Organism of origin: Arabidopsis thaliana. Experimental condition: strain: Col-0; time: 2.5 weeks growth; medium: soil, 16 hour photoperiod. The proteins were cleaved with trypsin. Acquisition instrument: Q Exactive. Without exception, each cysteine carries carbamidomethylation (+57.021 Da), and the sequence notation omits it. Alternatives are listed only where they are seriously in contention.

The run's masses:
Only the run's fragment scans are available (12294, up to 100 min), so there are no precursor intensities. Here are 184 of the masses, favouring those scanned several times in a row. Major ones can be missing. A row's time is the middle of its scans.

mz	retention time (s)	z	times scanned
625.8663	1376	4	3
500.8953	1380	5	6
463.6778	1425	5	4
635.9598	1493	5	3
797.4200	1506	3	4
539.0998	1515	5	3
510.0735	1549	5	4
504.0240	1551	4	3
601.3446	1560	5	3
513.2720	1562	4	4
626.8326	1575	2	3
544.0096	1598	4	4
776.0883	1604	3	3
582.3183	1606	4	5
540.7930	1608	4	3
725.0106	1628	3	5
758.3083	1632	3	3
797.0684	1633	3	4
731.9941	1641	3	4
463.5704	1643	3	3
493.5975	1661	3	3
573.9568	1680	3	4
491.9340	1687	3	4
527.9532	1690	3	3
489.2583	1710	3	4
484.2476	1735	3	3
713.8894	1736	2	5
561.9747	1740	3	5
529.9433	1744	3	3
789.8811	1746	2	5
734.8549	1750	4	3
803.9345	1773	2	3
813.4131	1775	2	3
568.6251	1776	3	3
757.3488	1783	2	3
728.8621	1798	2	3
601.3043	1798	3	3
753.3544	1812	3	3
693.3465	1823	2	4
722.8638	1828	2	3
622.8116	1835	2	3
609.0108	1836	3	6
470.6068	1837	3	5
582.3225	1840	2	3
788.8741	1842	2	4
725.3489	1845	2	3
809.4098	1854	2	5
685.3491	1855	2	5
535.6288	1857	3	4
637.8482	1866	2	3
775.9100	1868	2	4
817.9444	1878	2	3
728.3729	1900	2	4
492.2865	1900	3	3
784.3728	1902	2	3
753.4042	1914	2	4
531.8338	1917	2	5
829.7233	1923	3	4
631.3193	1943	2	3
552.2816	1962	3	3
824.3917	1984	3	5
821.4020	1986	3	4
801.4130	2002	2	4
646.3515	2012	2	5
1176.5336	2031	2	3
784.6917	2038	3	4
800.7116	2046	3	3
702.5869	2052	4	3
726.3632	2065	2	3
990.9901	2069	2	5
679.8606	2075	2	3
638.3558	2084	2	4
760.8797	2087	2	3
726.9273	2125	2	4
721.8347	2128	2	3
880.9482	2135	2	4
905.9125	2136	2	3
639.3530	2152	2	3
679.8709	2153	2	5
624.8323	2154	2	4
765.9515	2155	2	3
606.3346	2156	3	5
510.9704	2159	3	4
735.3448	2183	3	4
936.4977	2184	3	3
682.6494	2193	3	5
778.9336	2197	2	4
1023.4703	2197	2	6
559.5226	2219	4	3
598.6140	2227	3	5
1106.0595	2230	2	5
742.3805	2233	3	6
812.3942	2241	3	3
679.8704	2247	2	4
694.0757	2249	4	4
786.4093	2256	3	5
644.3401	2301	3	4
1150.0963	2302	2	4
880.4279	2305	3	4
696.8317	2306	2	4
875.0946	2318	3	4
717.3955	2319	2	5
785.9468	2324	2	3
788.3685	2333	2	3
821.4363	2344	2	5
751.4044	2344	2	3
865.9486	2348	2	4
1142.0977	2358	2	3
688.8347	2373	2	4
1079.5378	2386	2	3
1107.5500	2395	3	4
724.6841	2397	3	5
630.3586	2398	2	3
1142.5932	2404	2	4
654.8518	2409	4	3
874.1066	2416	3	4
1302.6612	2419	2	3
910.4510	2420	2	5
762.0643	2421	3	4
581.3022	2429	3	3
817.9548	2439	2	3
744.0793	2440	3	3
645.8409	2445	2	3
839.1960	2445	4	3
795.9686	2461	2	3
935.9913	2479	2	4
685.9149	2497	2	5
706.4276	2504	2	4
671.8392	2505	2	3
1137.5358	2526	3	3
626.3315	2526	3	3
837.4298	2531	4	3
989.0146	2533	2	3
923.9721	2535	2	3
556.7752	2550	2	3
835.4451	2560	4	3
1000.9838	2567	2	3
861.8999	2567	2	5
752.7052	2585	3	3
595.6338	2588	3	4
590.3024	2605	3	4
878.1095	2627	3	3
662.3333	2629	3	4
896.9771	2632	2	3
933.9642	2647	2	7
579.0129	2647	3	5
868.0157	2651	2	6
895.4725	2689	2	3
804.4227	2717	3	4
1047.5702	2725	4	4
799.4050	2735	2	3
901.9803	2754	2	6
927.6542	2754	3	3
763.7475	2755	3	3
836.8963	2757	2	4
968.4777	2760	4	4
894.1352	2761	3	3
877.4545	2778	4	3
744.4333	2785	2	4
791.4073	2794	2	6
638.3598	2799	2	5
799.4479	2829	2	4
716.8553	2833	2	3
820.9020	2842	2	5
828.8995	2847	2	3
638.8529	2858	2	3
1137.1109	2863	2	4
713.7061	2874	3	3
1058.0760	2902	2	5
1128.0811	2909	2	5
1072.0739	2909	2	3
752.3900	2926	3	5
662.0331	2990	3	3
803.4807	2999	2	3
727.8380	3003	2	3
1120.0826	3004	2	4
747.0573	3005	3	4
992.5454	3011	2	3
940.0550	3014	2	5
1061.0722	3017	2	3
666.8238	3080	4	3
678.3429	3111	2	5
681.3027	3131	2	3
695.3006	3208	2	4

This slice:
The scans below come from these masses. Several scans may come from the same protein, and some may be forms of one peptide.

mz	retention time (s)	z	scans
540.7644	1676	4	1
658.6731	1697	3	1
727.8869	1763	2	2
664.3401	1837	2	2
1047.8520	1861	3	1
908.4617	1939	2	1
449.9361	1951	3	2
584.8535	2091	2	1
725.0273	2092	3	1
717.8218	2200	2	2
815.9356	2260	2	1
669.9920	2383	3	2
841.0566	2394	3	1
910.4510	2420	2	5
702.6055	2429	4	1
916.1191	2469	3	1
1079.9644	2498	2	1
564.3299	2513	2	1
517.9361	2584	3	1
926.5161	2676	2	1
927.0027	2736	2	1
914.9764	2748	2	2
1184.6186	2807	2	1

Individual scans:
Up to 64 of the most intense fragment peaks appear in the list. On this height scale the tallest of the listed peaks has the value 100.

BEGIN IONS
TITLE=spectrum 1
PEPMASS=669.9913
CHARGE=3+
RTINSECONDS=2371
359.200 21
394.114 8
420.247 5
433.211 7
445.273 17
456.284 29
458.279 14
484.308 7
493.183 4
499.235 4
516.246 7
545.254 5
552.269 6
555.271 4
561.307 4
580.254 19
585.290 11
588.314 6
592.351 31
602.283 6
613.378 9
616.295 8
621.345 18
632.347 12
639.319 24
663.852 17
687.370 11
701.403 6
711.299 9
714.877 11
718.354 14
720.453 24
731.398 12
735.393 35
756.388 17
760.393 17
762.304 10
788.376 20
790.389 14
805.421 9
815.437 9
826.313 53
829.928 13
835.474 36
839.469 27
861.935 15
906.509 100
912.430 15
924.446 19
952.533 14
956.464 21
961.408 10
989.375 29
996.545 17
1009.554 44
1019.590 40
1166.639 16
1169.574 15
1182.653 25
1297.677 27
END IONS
Peptide: PSTFM[Oxidation]MDYLADKFGIQK 0.90; alternatively PSTFMM[Oxidation]DYLADKFGIQK 0.05
Peak labels (top candidate): 906.509 y8, 826.313 b7, 1019.590 y9, 835.474 y7, 592.351 y5, 989.375 b8, 1297.677 y11, 1182.653 y10, 720.453 y6, 788.376 y13²⁺, 580.254 b5, 756.388 y13-CH4SO²⁺, 445.273 y4, 912.430 y15²⁺, 714.877 y12²⁺, 394.114 internal M[Oxidation]MD, 433.211 b4, 516.246 b5-CH4SO

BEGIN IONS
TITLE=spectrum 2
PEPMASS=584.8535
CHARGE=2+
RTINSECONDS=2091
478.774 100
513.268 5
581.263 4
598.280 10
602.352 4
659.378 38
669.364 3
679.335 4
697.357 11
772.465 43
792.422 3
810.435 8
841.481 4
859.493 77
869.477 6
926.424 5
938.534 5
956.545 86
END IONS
Peptide: VLPSIGNEVLK 0.99
Peak labels: 478.774 y9²⁺, 956.545 y9, 859.493 y8, 772.465 y7, 659.378 y6, 810.435 b8, 938.534 y9-H2O, 841.481 y8-H2O, 602.352 y5, 792.422 b8-H2O

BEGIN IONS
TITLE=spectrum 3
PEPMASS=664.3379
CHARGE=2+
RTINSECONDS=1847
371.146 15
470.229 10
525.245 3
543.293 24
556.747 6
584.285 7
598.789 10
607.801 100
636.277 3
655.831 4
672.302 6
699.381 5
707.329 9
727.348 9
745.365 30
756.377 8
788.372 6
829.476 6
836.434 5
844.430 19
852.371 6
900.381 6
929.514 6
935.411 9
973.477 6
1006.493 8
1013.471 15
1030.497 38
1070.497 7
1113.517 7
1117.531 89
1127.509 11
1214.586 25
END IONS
Peptide: IPSGEVW[Oxidation]GGNPAK 0.90
Peak labels: 607.801 y12²⁺, 1117.531 y11, 1030.497 y10, 745.365 y7, 1214.586 y12, 543.293 y6, 844.430 y8, 1013.471 b10, 598.789 y12-H2O²⁺, 470.229 internal PSGEV, 672.302 internal PSGEVW[Oxidation], 973.477 y9, 655.831 p-NH3²⁺

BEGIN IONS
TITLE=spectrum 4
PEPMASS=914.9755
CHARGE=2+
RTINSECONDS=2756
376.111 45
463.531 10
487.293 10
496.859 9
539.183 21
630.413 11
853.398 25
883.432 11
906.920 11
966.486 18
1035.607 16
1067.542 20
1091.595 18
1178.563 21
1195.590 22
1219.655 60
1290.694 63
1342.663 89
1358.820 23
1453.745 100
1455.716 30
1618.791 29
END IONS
Peptide: LPYIFQTLGLEYDEK 0.99
Peak labels: 1342.663 y11, 1455.716 y12, 1618.791 y13, 853.398 y7, 1195.590 y10, 1178.563 y10-NH3, 1067.542 y9, 966.486 y8, 487.293 b4

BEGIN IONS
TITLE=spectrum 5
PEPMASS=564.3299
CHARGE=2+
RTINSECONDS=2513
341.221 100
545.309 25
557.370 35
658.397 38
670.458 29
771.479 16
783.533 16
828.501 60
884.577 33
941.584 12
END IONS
Peptide: ADLGLLGFPPK 0.99
Peak labels: 341.221 y3, 828.501 y8, 658.397 y6, 545.309 y5, 771.479 y7, 941.584 y9

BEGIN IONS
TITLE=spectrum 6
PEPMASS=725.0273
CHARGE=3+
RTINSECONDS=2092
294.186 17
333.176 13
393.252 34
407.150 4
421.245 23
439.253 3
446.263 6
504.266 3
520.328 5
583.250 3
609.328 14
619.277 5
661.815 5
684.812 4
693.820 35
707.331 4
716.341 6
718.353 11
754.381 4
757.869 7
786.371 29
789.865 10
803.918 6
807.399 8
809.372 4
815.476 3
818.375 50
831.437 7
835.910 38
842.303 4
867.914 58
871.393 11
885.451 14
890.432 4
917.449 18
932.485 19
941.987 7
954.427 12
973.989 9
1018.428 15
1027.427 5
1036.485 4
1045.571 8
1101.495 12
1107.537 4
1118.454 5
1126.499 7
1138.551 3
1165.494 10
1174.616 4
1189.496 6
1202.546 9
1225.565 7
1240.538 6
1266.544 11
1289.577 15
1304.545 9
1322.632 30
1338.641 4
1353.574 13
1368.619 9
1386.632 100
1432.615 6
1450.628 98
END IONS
Peptide: EPLVVGKPSTFM[Oxidation]M[Oxidation]DYLADK 0.99
Peak labels: 1386.632 y12-CH4SO, 1450.628 y12, 867.914 y15²⁺, 818.375 y14²⁺, 835.910 y15-CH4SO²⁺, 421.245 b4-H2O, 917.449 y16²⁺, 1289.577 y11-CH4SO, 1018.428 y8, 609.328 y5, 885.451 y16-CH4SO²⁺, 1353.574 y11, 333.176 y3, 1101.495 y9-CH4SO, 954.427 y8-CH4SO, 1266.544 y10, 871.393 y7, 1165.494 y9, 789.865 y13²⁺, 1202.546 y10-CH4SO, 973.989 y17²⁺, 757.869 y13-CH4SO²⁺, 941.987 y17-CH4SO²⁺, 446.263 y4, 1432.615 y12-H2O, 809.372 y14-H2O²⁺, 707.331 y6-NH3, 583.250 y9²⁺, 439.253 b4

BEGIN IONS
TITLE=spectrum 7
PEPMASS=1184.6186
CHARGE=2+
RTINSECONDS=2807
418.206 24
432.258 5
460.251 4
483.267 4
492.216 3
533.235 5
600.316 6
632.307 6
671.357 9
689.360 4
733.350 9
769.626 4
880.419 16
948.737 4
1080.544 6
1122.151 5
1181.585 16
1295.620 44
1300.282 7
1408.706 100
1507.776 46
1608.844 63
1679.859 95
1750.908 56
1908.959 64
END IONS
Peptide: AAFGLGTAATVLNTSLFTVDGGER 0.99
Peak labels: 1408.706 y13, 1679.859 y16, 1908.959 y19, 1608.844 y15, 1750.908 y17, 1507.776 y14, 1295.620 y12, 418.206 y4, 1181.585 y11, 880.419 y8, 671.357 b8-H2O, 733.350 y7, 1080.544 y10, 632.307 y6, 600.316 b7-H2O, 533.235 y5, 460.251 b5, 689.360 b8

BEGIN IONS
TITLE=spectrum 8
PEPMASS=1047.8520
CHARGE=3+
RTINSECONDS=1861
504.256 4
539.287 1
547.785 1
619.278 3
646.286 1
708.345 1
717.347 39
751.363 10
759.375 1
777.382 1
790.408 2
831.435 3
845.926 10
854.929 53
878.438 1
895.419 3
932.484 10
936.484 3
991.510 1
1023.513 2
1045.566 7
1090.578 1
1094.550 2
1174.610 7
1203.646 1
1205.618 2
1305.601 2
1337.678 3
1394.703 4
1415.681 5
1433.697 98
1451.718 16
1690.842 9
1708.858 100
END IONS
Peptide: IASEMNRLKFYM[Oxidation]AHAQNLPFIENMEK 0.35; alternatively IASEM[Oxidation]NRLKFYMAHAQNLPFIENMEK 0.10
Peak labels (top candidate): 1708.858 b14, 1433.697 y12, 854.929 b14²⁺, 717.347 y12²⁺, 845.926 b14-H2O²⁺, 1690.842 b14-H2O, 1415.681 y12-H2O, 504.256 y8²⁺, 777.382 b13-H2O²⁺, 708.345 y12-H2O²⁺, 646.286 b6

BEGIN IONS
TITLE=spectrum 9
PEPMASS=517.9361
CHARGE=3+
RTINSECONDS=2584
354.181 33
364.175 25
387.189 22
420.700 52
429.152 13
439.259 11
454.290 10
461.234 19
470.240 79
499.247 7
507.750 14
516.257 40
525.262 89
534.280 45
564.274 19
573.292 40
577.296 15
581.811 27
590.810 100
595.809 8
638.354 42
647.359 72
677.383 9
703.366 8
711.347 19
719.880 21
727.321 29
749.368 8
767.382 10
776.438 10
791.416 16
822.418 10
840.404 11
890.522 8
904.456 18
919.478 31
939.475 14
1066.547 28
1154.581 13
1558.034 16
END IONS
Peptide: EELLQVLGLQEEK with an aluminium ion in place of three protons (+23.958 Da); the site is not settled 0.90
Peak labels: 590.810 y10²⁺, 525.262 y9-H2O²⁺, 470.240 y8²⁺, 647.359 y11²⁺, 420.700 y7²⁺, 534.280 y9²⁺, 638.354 y11-H2O²⁺, 727.321 y6, 581.811 y10-H2O²⁺, 461.234 y8-H2O²⁺, 939.475 y8, 429.152 y3, 840.404 y7, 703.366 y12-NH3²⁺

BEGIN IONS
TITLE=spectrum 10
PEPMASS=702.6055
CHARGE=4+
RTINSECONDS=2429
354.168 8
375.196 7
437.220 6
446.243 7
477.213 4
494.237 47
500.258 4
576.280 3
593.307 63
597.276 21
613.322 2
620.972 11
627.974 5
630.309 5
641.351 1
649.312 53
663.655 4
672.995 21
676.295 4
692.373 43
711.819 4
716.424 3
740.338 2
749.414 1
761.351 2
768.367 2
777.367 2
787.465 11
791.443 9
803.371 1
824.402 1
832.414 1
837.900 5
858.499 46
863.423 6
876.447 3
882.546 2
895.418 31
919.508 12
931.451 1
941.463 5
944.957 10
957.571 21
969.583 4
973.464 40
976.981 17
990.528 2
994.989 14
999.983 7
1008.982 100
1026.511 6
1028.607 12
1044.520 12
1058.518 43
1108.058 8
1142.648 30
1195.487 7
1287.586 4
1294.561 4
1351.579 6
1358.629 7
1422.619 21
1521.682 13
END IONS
Peptide: [Gln->pyro-Glu]-QIELKPGFLM[Oxidation]EHDHDVGAVVVGFDR 0.90
Peak labels: 1008.982 b18²⁺, 593.307 y5, 649.312 b17³⁺, 494.237 y4, 1058.518 b19²⁺, 692.373 y6, 973.464 b17²⁺, 895.418 b15²⁺, 597.276 b15³⁺, 672.995 b18³⁺, 919.508 y9, 944.957 b16²⁺, 791.443 y7, 1108.058 b20²⁺, 354.168 b3, 999.983 b18-H2O²⁺, 437.220 y3, 837.900 b14²⁺, 630.309 b16³⁺, 477.213 y4-NH3, 576.280 y5-NH3, 749.414 b7
Likely interfering peptide: LFNAVAAEDLIVK (2+), giving 446.243 b4, 716.424 y6, 787.465 y7, 858.499 y8, 931.451 b9, 957.571 y9, 1028.607 y10, 1142.648 y11

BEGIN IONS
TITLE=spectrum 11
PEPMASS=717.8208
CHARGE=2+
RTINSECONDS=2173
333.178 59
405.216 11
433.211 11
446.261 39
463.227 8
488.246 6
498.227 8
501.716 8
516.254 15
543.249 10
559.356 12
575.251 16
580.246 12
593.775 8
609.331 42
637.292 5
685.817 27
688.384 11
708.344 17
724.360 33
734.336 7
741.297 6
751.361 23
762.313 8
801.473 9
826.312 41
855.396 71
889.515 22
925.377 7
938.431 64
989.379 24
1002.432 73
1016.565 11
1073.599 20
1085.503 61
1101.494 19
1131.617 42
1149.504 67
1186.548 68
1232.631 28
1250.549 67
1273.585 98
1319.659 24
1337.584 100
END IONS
Compared with scan 1, the neutral mass is about 573.33 Da lighter. Shared peaks include that scan's b4, b5, b7 and b8. Moved by the same mass, divided by the ion's charge: scan 1's y8 to 333.178 (y3 here), y9 to 446.261 (y4 here), y10 to 609.331 (y5 here), y11 to 724.360 (y6 here), y13²⁺ to 501.716 (y8²⁺ here).
Peptide: PSTFM[Oxidation]MDYLADK 0.99
Peak labels: 1337.584 y11, 1273.585 y11-CH4SO, 1002.432 y8, 855.396 y7, 1186.548 y10-CH4SO, 1250.549 y10, 1149.504 y9, 938.431 y8-CH4SO, 1085.503 y9-CH4SO, 333.178 y3, 609.331 y5, 826.312 b7, 446.261 y4, 724.360 y6, 685.817 p-CH4SO²⁺, 989.379 b8, 575.251 y9²⁺, 580.246 b5, 405.216 a4, 433.211 b4, 762.313 b7-CH4SO, 501.716 y8²⁺, 925.377 b8-CH4SO

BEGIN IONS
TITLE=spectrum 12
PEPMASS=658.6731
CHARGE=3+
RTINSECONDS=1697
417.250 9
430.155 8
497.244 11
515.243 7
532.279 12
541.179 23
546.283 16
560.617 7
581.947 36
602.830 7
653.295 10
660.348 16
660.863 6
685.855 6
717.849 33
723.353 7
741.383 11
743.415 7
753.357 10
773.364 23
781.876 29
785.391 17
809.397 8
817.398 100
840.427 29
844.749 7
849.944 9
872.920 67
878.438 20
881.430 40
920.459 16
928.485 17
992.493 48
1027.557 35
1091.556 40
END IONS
Peptide: VLQAQDDIVNAM[Oxidation]KDQAAK 0.99
Peak labels: 817.398 y15²⁺, 872.920 y16-NH3²⁺, 992.493 y9, 881.430 y16²⁺, 1091.556 y10, 1027.557 y10-CH4SO, 717.849 y13²⁺, 781.876 y14²⁺, 773.364 y14-NH3²⁺, 878.438 y8, 928.485 y9-CH4SO, 546.283 y10²⁺, 660.348 y12²⁺, 532.279 y5, 753.357 b7-NH3, 417.250 y4, 602.830 y11²⁺, 515.243 y5-NH3, 685.855 y13-CH4SO²⁺

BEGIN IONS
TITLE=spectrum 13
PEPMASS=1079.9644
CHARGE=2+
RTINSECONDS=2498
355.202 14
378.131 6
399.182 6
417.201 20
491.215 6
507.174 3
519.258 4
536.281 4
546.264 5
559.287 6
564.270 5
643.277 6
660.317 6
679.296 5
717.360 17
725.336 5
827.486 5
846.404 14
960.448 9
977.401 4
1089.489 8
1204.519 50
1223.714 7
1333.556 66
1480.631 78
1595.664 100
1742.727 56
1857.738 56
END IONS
Peptide: STLDFDFEDENEGTWEPK 0.99
Peak labels: 1595.664 y13, 1480.631 y12, 1333.556 y11, 1742.727 y14, 1204.519 y10, 417.201 b4, 717.360 y6, 355.202 y3-H2O, 846.404 y7, 960.448 y8, 1089.489 y9, 491.215 internal LDFD, 378.131 internal DFD, 559.287 y4, 564.270 b5, 546.264 b5-H2O, 679.296 b6, 977.401 y16-NH3²⁺, 507.174 internal DFED

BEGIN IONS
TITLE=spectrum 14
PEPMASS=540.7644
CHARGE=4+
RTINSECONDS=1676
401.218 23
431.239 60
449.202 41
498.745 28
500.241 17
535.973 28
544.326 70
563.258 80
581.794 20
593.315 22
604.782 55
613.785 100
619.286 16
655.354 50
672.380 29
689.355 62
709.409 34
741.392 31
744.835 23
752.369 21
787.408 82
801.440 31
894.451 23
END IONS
Peptide: HSGRPGGM[Oxidation]TVETFDQLQQR 0.90
Peak labels: 613.785 b12²⁺, 787.408 y6, 563.258 b11²⁺, 544.326 y4, 431.239 y3, 604.782 b12-H2O²⁺, 655.354 y5-NH3, 449.202 b9²⁺, 672.380 y5, 498.745 b10²⁺, 744.835 b14²⁺

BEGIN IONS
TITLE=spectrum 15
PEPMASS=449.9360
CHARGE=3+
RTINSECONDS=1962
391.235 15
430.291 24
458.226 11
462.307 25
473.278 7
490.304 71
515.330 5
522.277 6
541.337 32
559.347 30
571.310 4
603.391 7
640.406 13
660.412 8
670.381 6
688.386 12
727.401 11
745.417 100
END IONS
Peptide: KVYVIGEEGILK 0.90
Peak labels: 745.417 y7, 490.304 b4, 541.337 y5-H2O, 559.347 y5, 462.307 a4, 391.235 b3, 688.386 y6, 727.401 y7-H2O, 660.412 b6, 603.391 b5, 473.278 b4-NH3, 670.381 y6-H2O

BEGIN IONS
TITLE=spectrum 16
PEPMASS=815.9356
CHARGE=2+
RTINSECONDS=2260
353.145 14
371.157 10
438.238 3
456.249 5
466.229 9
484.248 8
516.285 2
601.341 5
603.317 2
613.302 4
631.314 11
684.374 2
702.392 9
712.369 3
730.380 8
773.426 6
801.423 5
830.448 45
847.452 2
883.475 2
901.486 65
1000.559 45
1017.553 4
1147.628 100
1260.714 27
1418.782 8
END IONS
Peptide: DPGTIFVAGATGQAGIR 0.99
Peak labels: 1147.628 y12, 901.486 y10, 1000.559 y11, 830.448 y9, 1260.714 y13, 353.145 b4-H2O, 631.314 b6, 371.157 b4, 466.229 b5-H2O, 702.392 y7, 1418.782 y15, 484.248 b5, 730.380 b7, 773.426 y8, 456.249 a5, 801.423 b8, 601.341 y6, 613.302 b6-H2O, 712.369 b7-H2O, 516.285 internal PGTIF, 883.475 y10-H2O, 603.317 a6, 684.374 y7-H2O

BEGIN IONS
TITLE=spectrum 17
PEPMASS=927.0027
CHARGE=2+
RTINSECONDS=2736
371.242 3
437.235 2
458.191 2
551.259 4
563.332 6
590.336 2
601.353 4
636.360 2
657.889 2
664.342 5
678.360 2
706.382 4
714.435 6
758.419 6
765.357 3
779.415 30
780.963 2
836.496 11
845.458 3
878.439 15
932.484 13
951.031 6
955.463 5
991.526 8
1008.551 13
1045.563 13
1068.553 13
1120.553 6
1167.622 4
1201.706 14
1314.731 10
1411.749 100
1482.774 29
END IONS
Peptide: TVAVAPFVLNYN[Deamidated]GALFR 0.90
Peak labels: 1411.749 y12, 1482.774 y13, 1068.553 y9, 563.332 y5, 955.463 y8, 1167.622 y10, 706.382 y12²⁺, 678.360 y6

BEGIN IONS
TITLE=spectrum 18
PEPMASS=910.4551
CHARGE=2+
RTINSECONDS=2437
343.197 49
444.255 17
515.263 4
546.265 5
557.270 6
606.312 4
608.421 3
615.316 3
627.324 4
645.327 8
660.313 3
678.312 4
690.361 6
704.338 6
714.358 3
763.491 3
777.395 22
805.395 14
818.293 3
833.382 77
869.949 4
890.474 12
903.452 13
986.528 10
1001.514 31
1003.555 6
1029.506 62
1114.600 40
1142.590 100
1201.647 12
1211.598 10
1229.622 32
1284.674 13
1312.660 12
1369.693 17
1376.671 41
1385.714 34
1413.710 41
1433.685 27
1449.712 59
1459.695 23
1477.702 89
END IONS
Peptide: GIDRDFEPVLSM[Oxidation]TPLN 0.99
Peak labels: 1142.590 b10, 1477.702 b13, 833.382 b7, 1029.506 b9, 1449.712 a13, 343.197 y3, 1413.710 b13-CH4SO, 1376.671 b12, 1114.600 a10, 1229.622 b11, 1001.514 a9, 1459.695 b13-H2O, 444.255 y4, 890.474 y8, 1312.660 b12-CH4SO, 1211.598 b11-H2O, 645.327 internal PVLSM[Oxidation]T, 704.338 b6, 557.270 b5, 515.263 b9²⁺, 678.312 y6, 606.312 b11-H2O²⁺, 660.313 y6-H2O, 615.316 b11²⁺

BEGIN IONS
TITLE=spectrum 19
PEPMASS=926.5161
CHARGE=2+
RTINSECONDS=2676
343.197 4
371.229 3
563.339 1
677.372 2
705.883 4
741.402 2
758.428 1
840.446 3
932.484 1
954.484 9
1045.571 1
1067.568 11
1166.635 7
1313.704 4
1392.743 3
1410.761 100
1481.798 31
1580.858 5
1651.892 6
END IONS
Against scan 17, the neutral mass is about 0.97 Da lighter. Shifted by that mass: that scan's y6 to 677.372, y8 to 954.484, y9 to 1067.568, y10 to 1166.635, y12 to 1410.761.
Peptide: TVAVAPFVLNYNGALFR 0.99
Peak labels: 1410.761 y12, 1481.798 y13, 1067.568 y9, 954.484 y8, 1166.635 y10, 1651.892 y15, 1580.858 y14, 1313.704 y11, 705.883 y12²⁺, 840.446 y7, 371.229 b4, 677.372 y6, 741.402 y13²⁺

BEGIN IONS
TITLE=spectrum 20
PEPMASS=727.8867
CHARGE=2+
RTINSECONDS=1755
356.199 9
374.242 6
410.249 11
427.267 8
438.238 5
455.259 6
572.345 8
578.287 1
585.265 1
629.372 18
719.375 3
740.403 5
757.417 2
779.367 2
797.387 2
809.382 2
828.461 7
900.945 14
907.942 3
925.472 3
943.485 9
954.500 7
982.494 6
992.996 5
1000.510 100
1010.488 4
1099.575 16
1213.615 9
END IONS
Peptide: LGANVGS[Formyl]AQGPTGLGK 0.90
Peak labels: 1000.510 y11, 629.372 y7, 1099.575 y12, 943.485 y10, 1213.615 y13, 356.199 b4, 572.345 y6, 427.267 a5, 828.461 y9, 455.259 b5, 982.494 y11-H2O, 374.242 y4, 740.403 y8-NH3, 438.238 b5-NH3, 925.472 y10-H2O, 719.375 p-NH3²⁺, 757.417 y8, 809.382 b9-NH3

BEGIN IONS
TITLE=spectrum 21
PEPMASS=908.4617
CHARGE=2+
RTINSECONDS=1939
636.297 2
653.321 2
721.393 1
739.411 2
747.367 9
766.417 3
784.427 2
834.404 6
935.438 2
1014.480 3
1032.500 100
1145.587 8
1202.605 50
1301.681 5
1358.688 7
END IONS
Peptide: LETNGVGLPTSPSSSDVR 0.90
Peak labels: 1032.500 y10, 1202.605 y12, 747.367 y7, 1145.587 y11, 1358.688 y14, 834.404 y8, 1301.681 y13, 1014.480 y10-H2O, 766.417 b8-H2O, 653.321 b7-H2O, 935.438 y9, 784.427 b8

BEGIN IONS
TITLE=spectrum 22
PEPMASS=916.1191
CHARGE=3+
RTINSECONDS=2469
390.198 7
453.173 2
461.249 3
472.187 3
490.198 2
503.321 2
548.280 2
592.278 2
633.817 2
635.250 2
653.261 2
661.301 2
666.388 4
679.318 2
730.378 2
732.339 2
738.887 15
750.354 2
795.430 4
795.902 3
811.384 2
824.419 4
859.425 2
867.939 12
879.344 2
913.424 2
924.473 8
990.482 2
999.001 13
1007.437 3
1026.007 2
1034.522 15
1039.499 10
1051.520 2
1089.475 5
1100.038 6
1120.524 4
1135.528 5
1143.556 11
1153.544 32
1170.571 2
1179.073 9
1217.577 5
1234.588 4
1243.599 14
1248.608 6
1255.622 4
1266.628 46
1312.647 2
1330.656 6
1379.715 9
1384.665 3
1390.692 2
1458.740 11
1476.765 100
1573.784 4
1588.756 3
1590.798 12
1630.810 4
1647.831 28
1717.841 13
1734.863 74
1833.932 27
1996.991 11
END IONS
Peptide: FLEASMAYVSGNPILNDEEYDKLK 0.99
Peak labels: 1476.765 y12, 1734.863 y15, 1266.628 y10, 1153.544 y9, 1647.831 y14, 1833.932 y16, 738.887 y12²⁺, 1034.522 y18²⁺, 1243.599 y22²⁺, 999.001 y17²⁺, 1717.841 y15-NH3, 1590.798 y13, 867.939 y15²⁺, 1143.556 y20²⁺, 1996.991 y17, 1039.499 y8, 1379.715 y11, 1179.073 y21²⁺, 924.473 y7, 1100.038 y19²⁺, 1248.608 y10-H2O, 1135.528 y9-H2O, 795.430 y6, 1630.810 y14-NH3, 1234.588 y22-H2O²⁺, 824.419 y14²⁺, 666.388 y5, 1573.784 y13-NH3, 795.902 y13²⁺, 750.354 b7, 913.424 b8, 730.378 y12-NH3²⁺, 503.321 y4, 990.482 y17-NH3²⁺, 1026.007 y18-NH3²⁺, 661.301 b6-H2O, 633.817 y10²⁺, 679.318 b6, 1170.571 y21-NH3²⁺, 732.339 b7-H2O, 859.425 y15-NH3²⁺, 548.280 b5

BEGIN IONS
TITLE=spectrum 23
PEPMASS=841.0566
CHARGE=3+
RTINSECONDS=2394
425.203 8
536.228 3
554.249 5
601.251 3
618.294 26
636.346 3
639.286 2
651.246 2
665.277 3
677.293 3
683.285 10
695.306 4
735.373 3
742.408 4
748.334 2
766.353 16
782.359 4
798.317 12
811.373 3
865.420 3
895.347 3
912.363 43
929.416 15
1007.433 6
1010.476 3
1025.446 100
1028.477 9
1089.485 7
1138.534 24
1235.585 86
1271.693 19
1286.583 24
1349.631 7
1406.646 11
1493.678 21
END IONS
Peptide: FLEASM[Oxidation]AYVSGNPILNDEEYDK 0.99
Peak labels: 1025.446 y8, 1235.585 y10, 912.363 y7, 618.294 y10²⁺, 1138.534 y9, 1286.583 b12, 1493.678 y13, 766.353 b7, 929.416 b8, 798.317 y6, 1406.646 y12, 683.285 y5, 1028.477 b9, 425.203 y3, 1349.631 y11, 1007.433 y8-H2O, 554.249 y4, 695.306 b6, 895.347 y7-NH3, 1010.476 b9-H2O, 677.293 b6-H2O, 665.277 y5-H2O, 536.228 y4-H2O, 748.334 b7-H2O

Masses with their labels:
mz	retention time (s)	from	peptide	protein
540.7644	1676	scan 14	HSGRPGGM[Oxidation]TVETFDQLQQR	RPL13
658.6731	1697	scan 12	VLQAQDDIVNAM[Oxidation]KDQAAK	VHA-E1
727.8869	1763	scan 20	LGANVGS[Formyl]AQGPTGLGK	psbC
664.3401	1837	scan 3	IPSGEVW[Oxidation]GGNPAK	GAMMACA2 (or a close relative)
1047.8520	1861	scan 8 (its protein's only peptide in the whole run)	IASEMNRLKFYM[Oxidation]AHAQNLPFIENMEK (only a guess)	Conserved oligomeric Golgi complex subunit 2 (A0A7G2F0N3), if the peptide is right (rests on one peptide)
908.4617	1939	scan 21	LETNGVGLPTSPSSSDVR	hypothetical protein (A0A7G2ESL0)
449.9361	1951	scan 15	KVYVIGEEGILK	PGLP1B (or a close relative)
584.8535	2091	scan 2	VLPSIGNEVLK	PHB3 (or a close relative)
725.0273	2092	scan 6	EPLVVGKPSTFM[Oxidation]M[Oxidation]DYLADK	PGLP1B (or a close relative)
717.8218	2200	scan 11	PSTFM[Oxidation]MDYLADK	PGLP1B (or a close relative)
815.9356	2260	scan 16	DPGTIFVAGATGQAGIR	PTAC16
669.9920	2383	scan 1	PSTFM[Oxidation]MDYLADKFGIQK (site uncertain)	PGLP1B (or a close relative)
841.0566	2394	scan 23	FLEASM[Oxidation]AYVSGNPILNDEEYDK	PGRL1A
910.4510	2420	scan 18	GIDRDFEPVLSM[Oxidation]TPLN	psbC
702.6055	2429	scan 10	[Gln->pyro-Glu]-QIELKPGFLM[Oxidation]EHDHDVGAVVVGFDR	PGLP1B (or a close relative)
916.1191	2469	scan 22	FLEASMAYVSGNPILNDEEYDKLK	PGRL1A
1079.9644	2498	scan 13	STLDFDFEDENEGTWEPK	LPA3
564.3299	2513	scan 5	ADLGLLGFPPK	LPA3
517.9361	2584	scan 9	EELLQVLGLQEEK + an aluminium ion in place of three protons (+23.958 Da) (site open)	LPA3
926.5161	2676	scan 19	TVAVAPFVLNYNGALFR	LPA3
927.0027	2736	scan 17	TVAVAPFVLNYN[Deamidated]GALFR	LPA3
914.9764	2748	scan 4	LPYIFQTLGLEYDEK	PHB3 (or a close relative)
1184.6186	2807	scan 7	AAFGLGTAATVLNTSLFTVDGGER	PHB3

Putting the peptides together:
- Scans 1, 6, 10, 11 and 15: 5 peptides of Phosphoglycolate phosphatase 1B, chloroplastic (PGLP1B, P0DKC4). These scans cover residues 165-176, 195-219 and 275-298 of its 362 residues. Each could also come from a close relative.
- Scans 2, 4 and 7: 3 peptides of Prohibitin-3, mitochondrial (PHB3, O04331). These scans cover residues 17-40 and 108-133 of its 277 residues. 2 of the peptides could also come from a close relative.
- Scans 5, 9, 13, 17 and 19: 4 peptides of Protein LPA3 (LPA3, Q8H0W0). These scans cover residues 170-187, 231-241, 265-281 and 315-327 of its 358 residues.
- Scans 18 and 20: 2 peptides of Photosystem II CP43 reaction center protein (psbC, P56778). These scans cover residues 324-339 and 458-473 of its 473 residues.
- Scans 22 and 23: 2 peptides of PGR5-like protein 1A, chloroplastic (PGRL1A, Q8H112). These scans cover residues 143-166 of its 324 residues.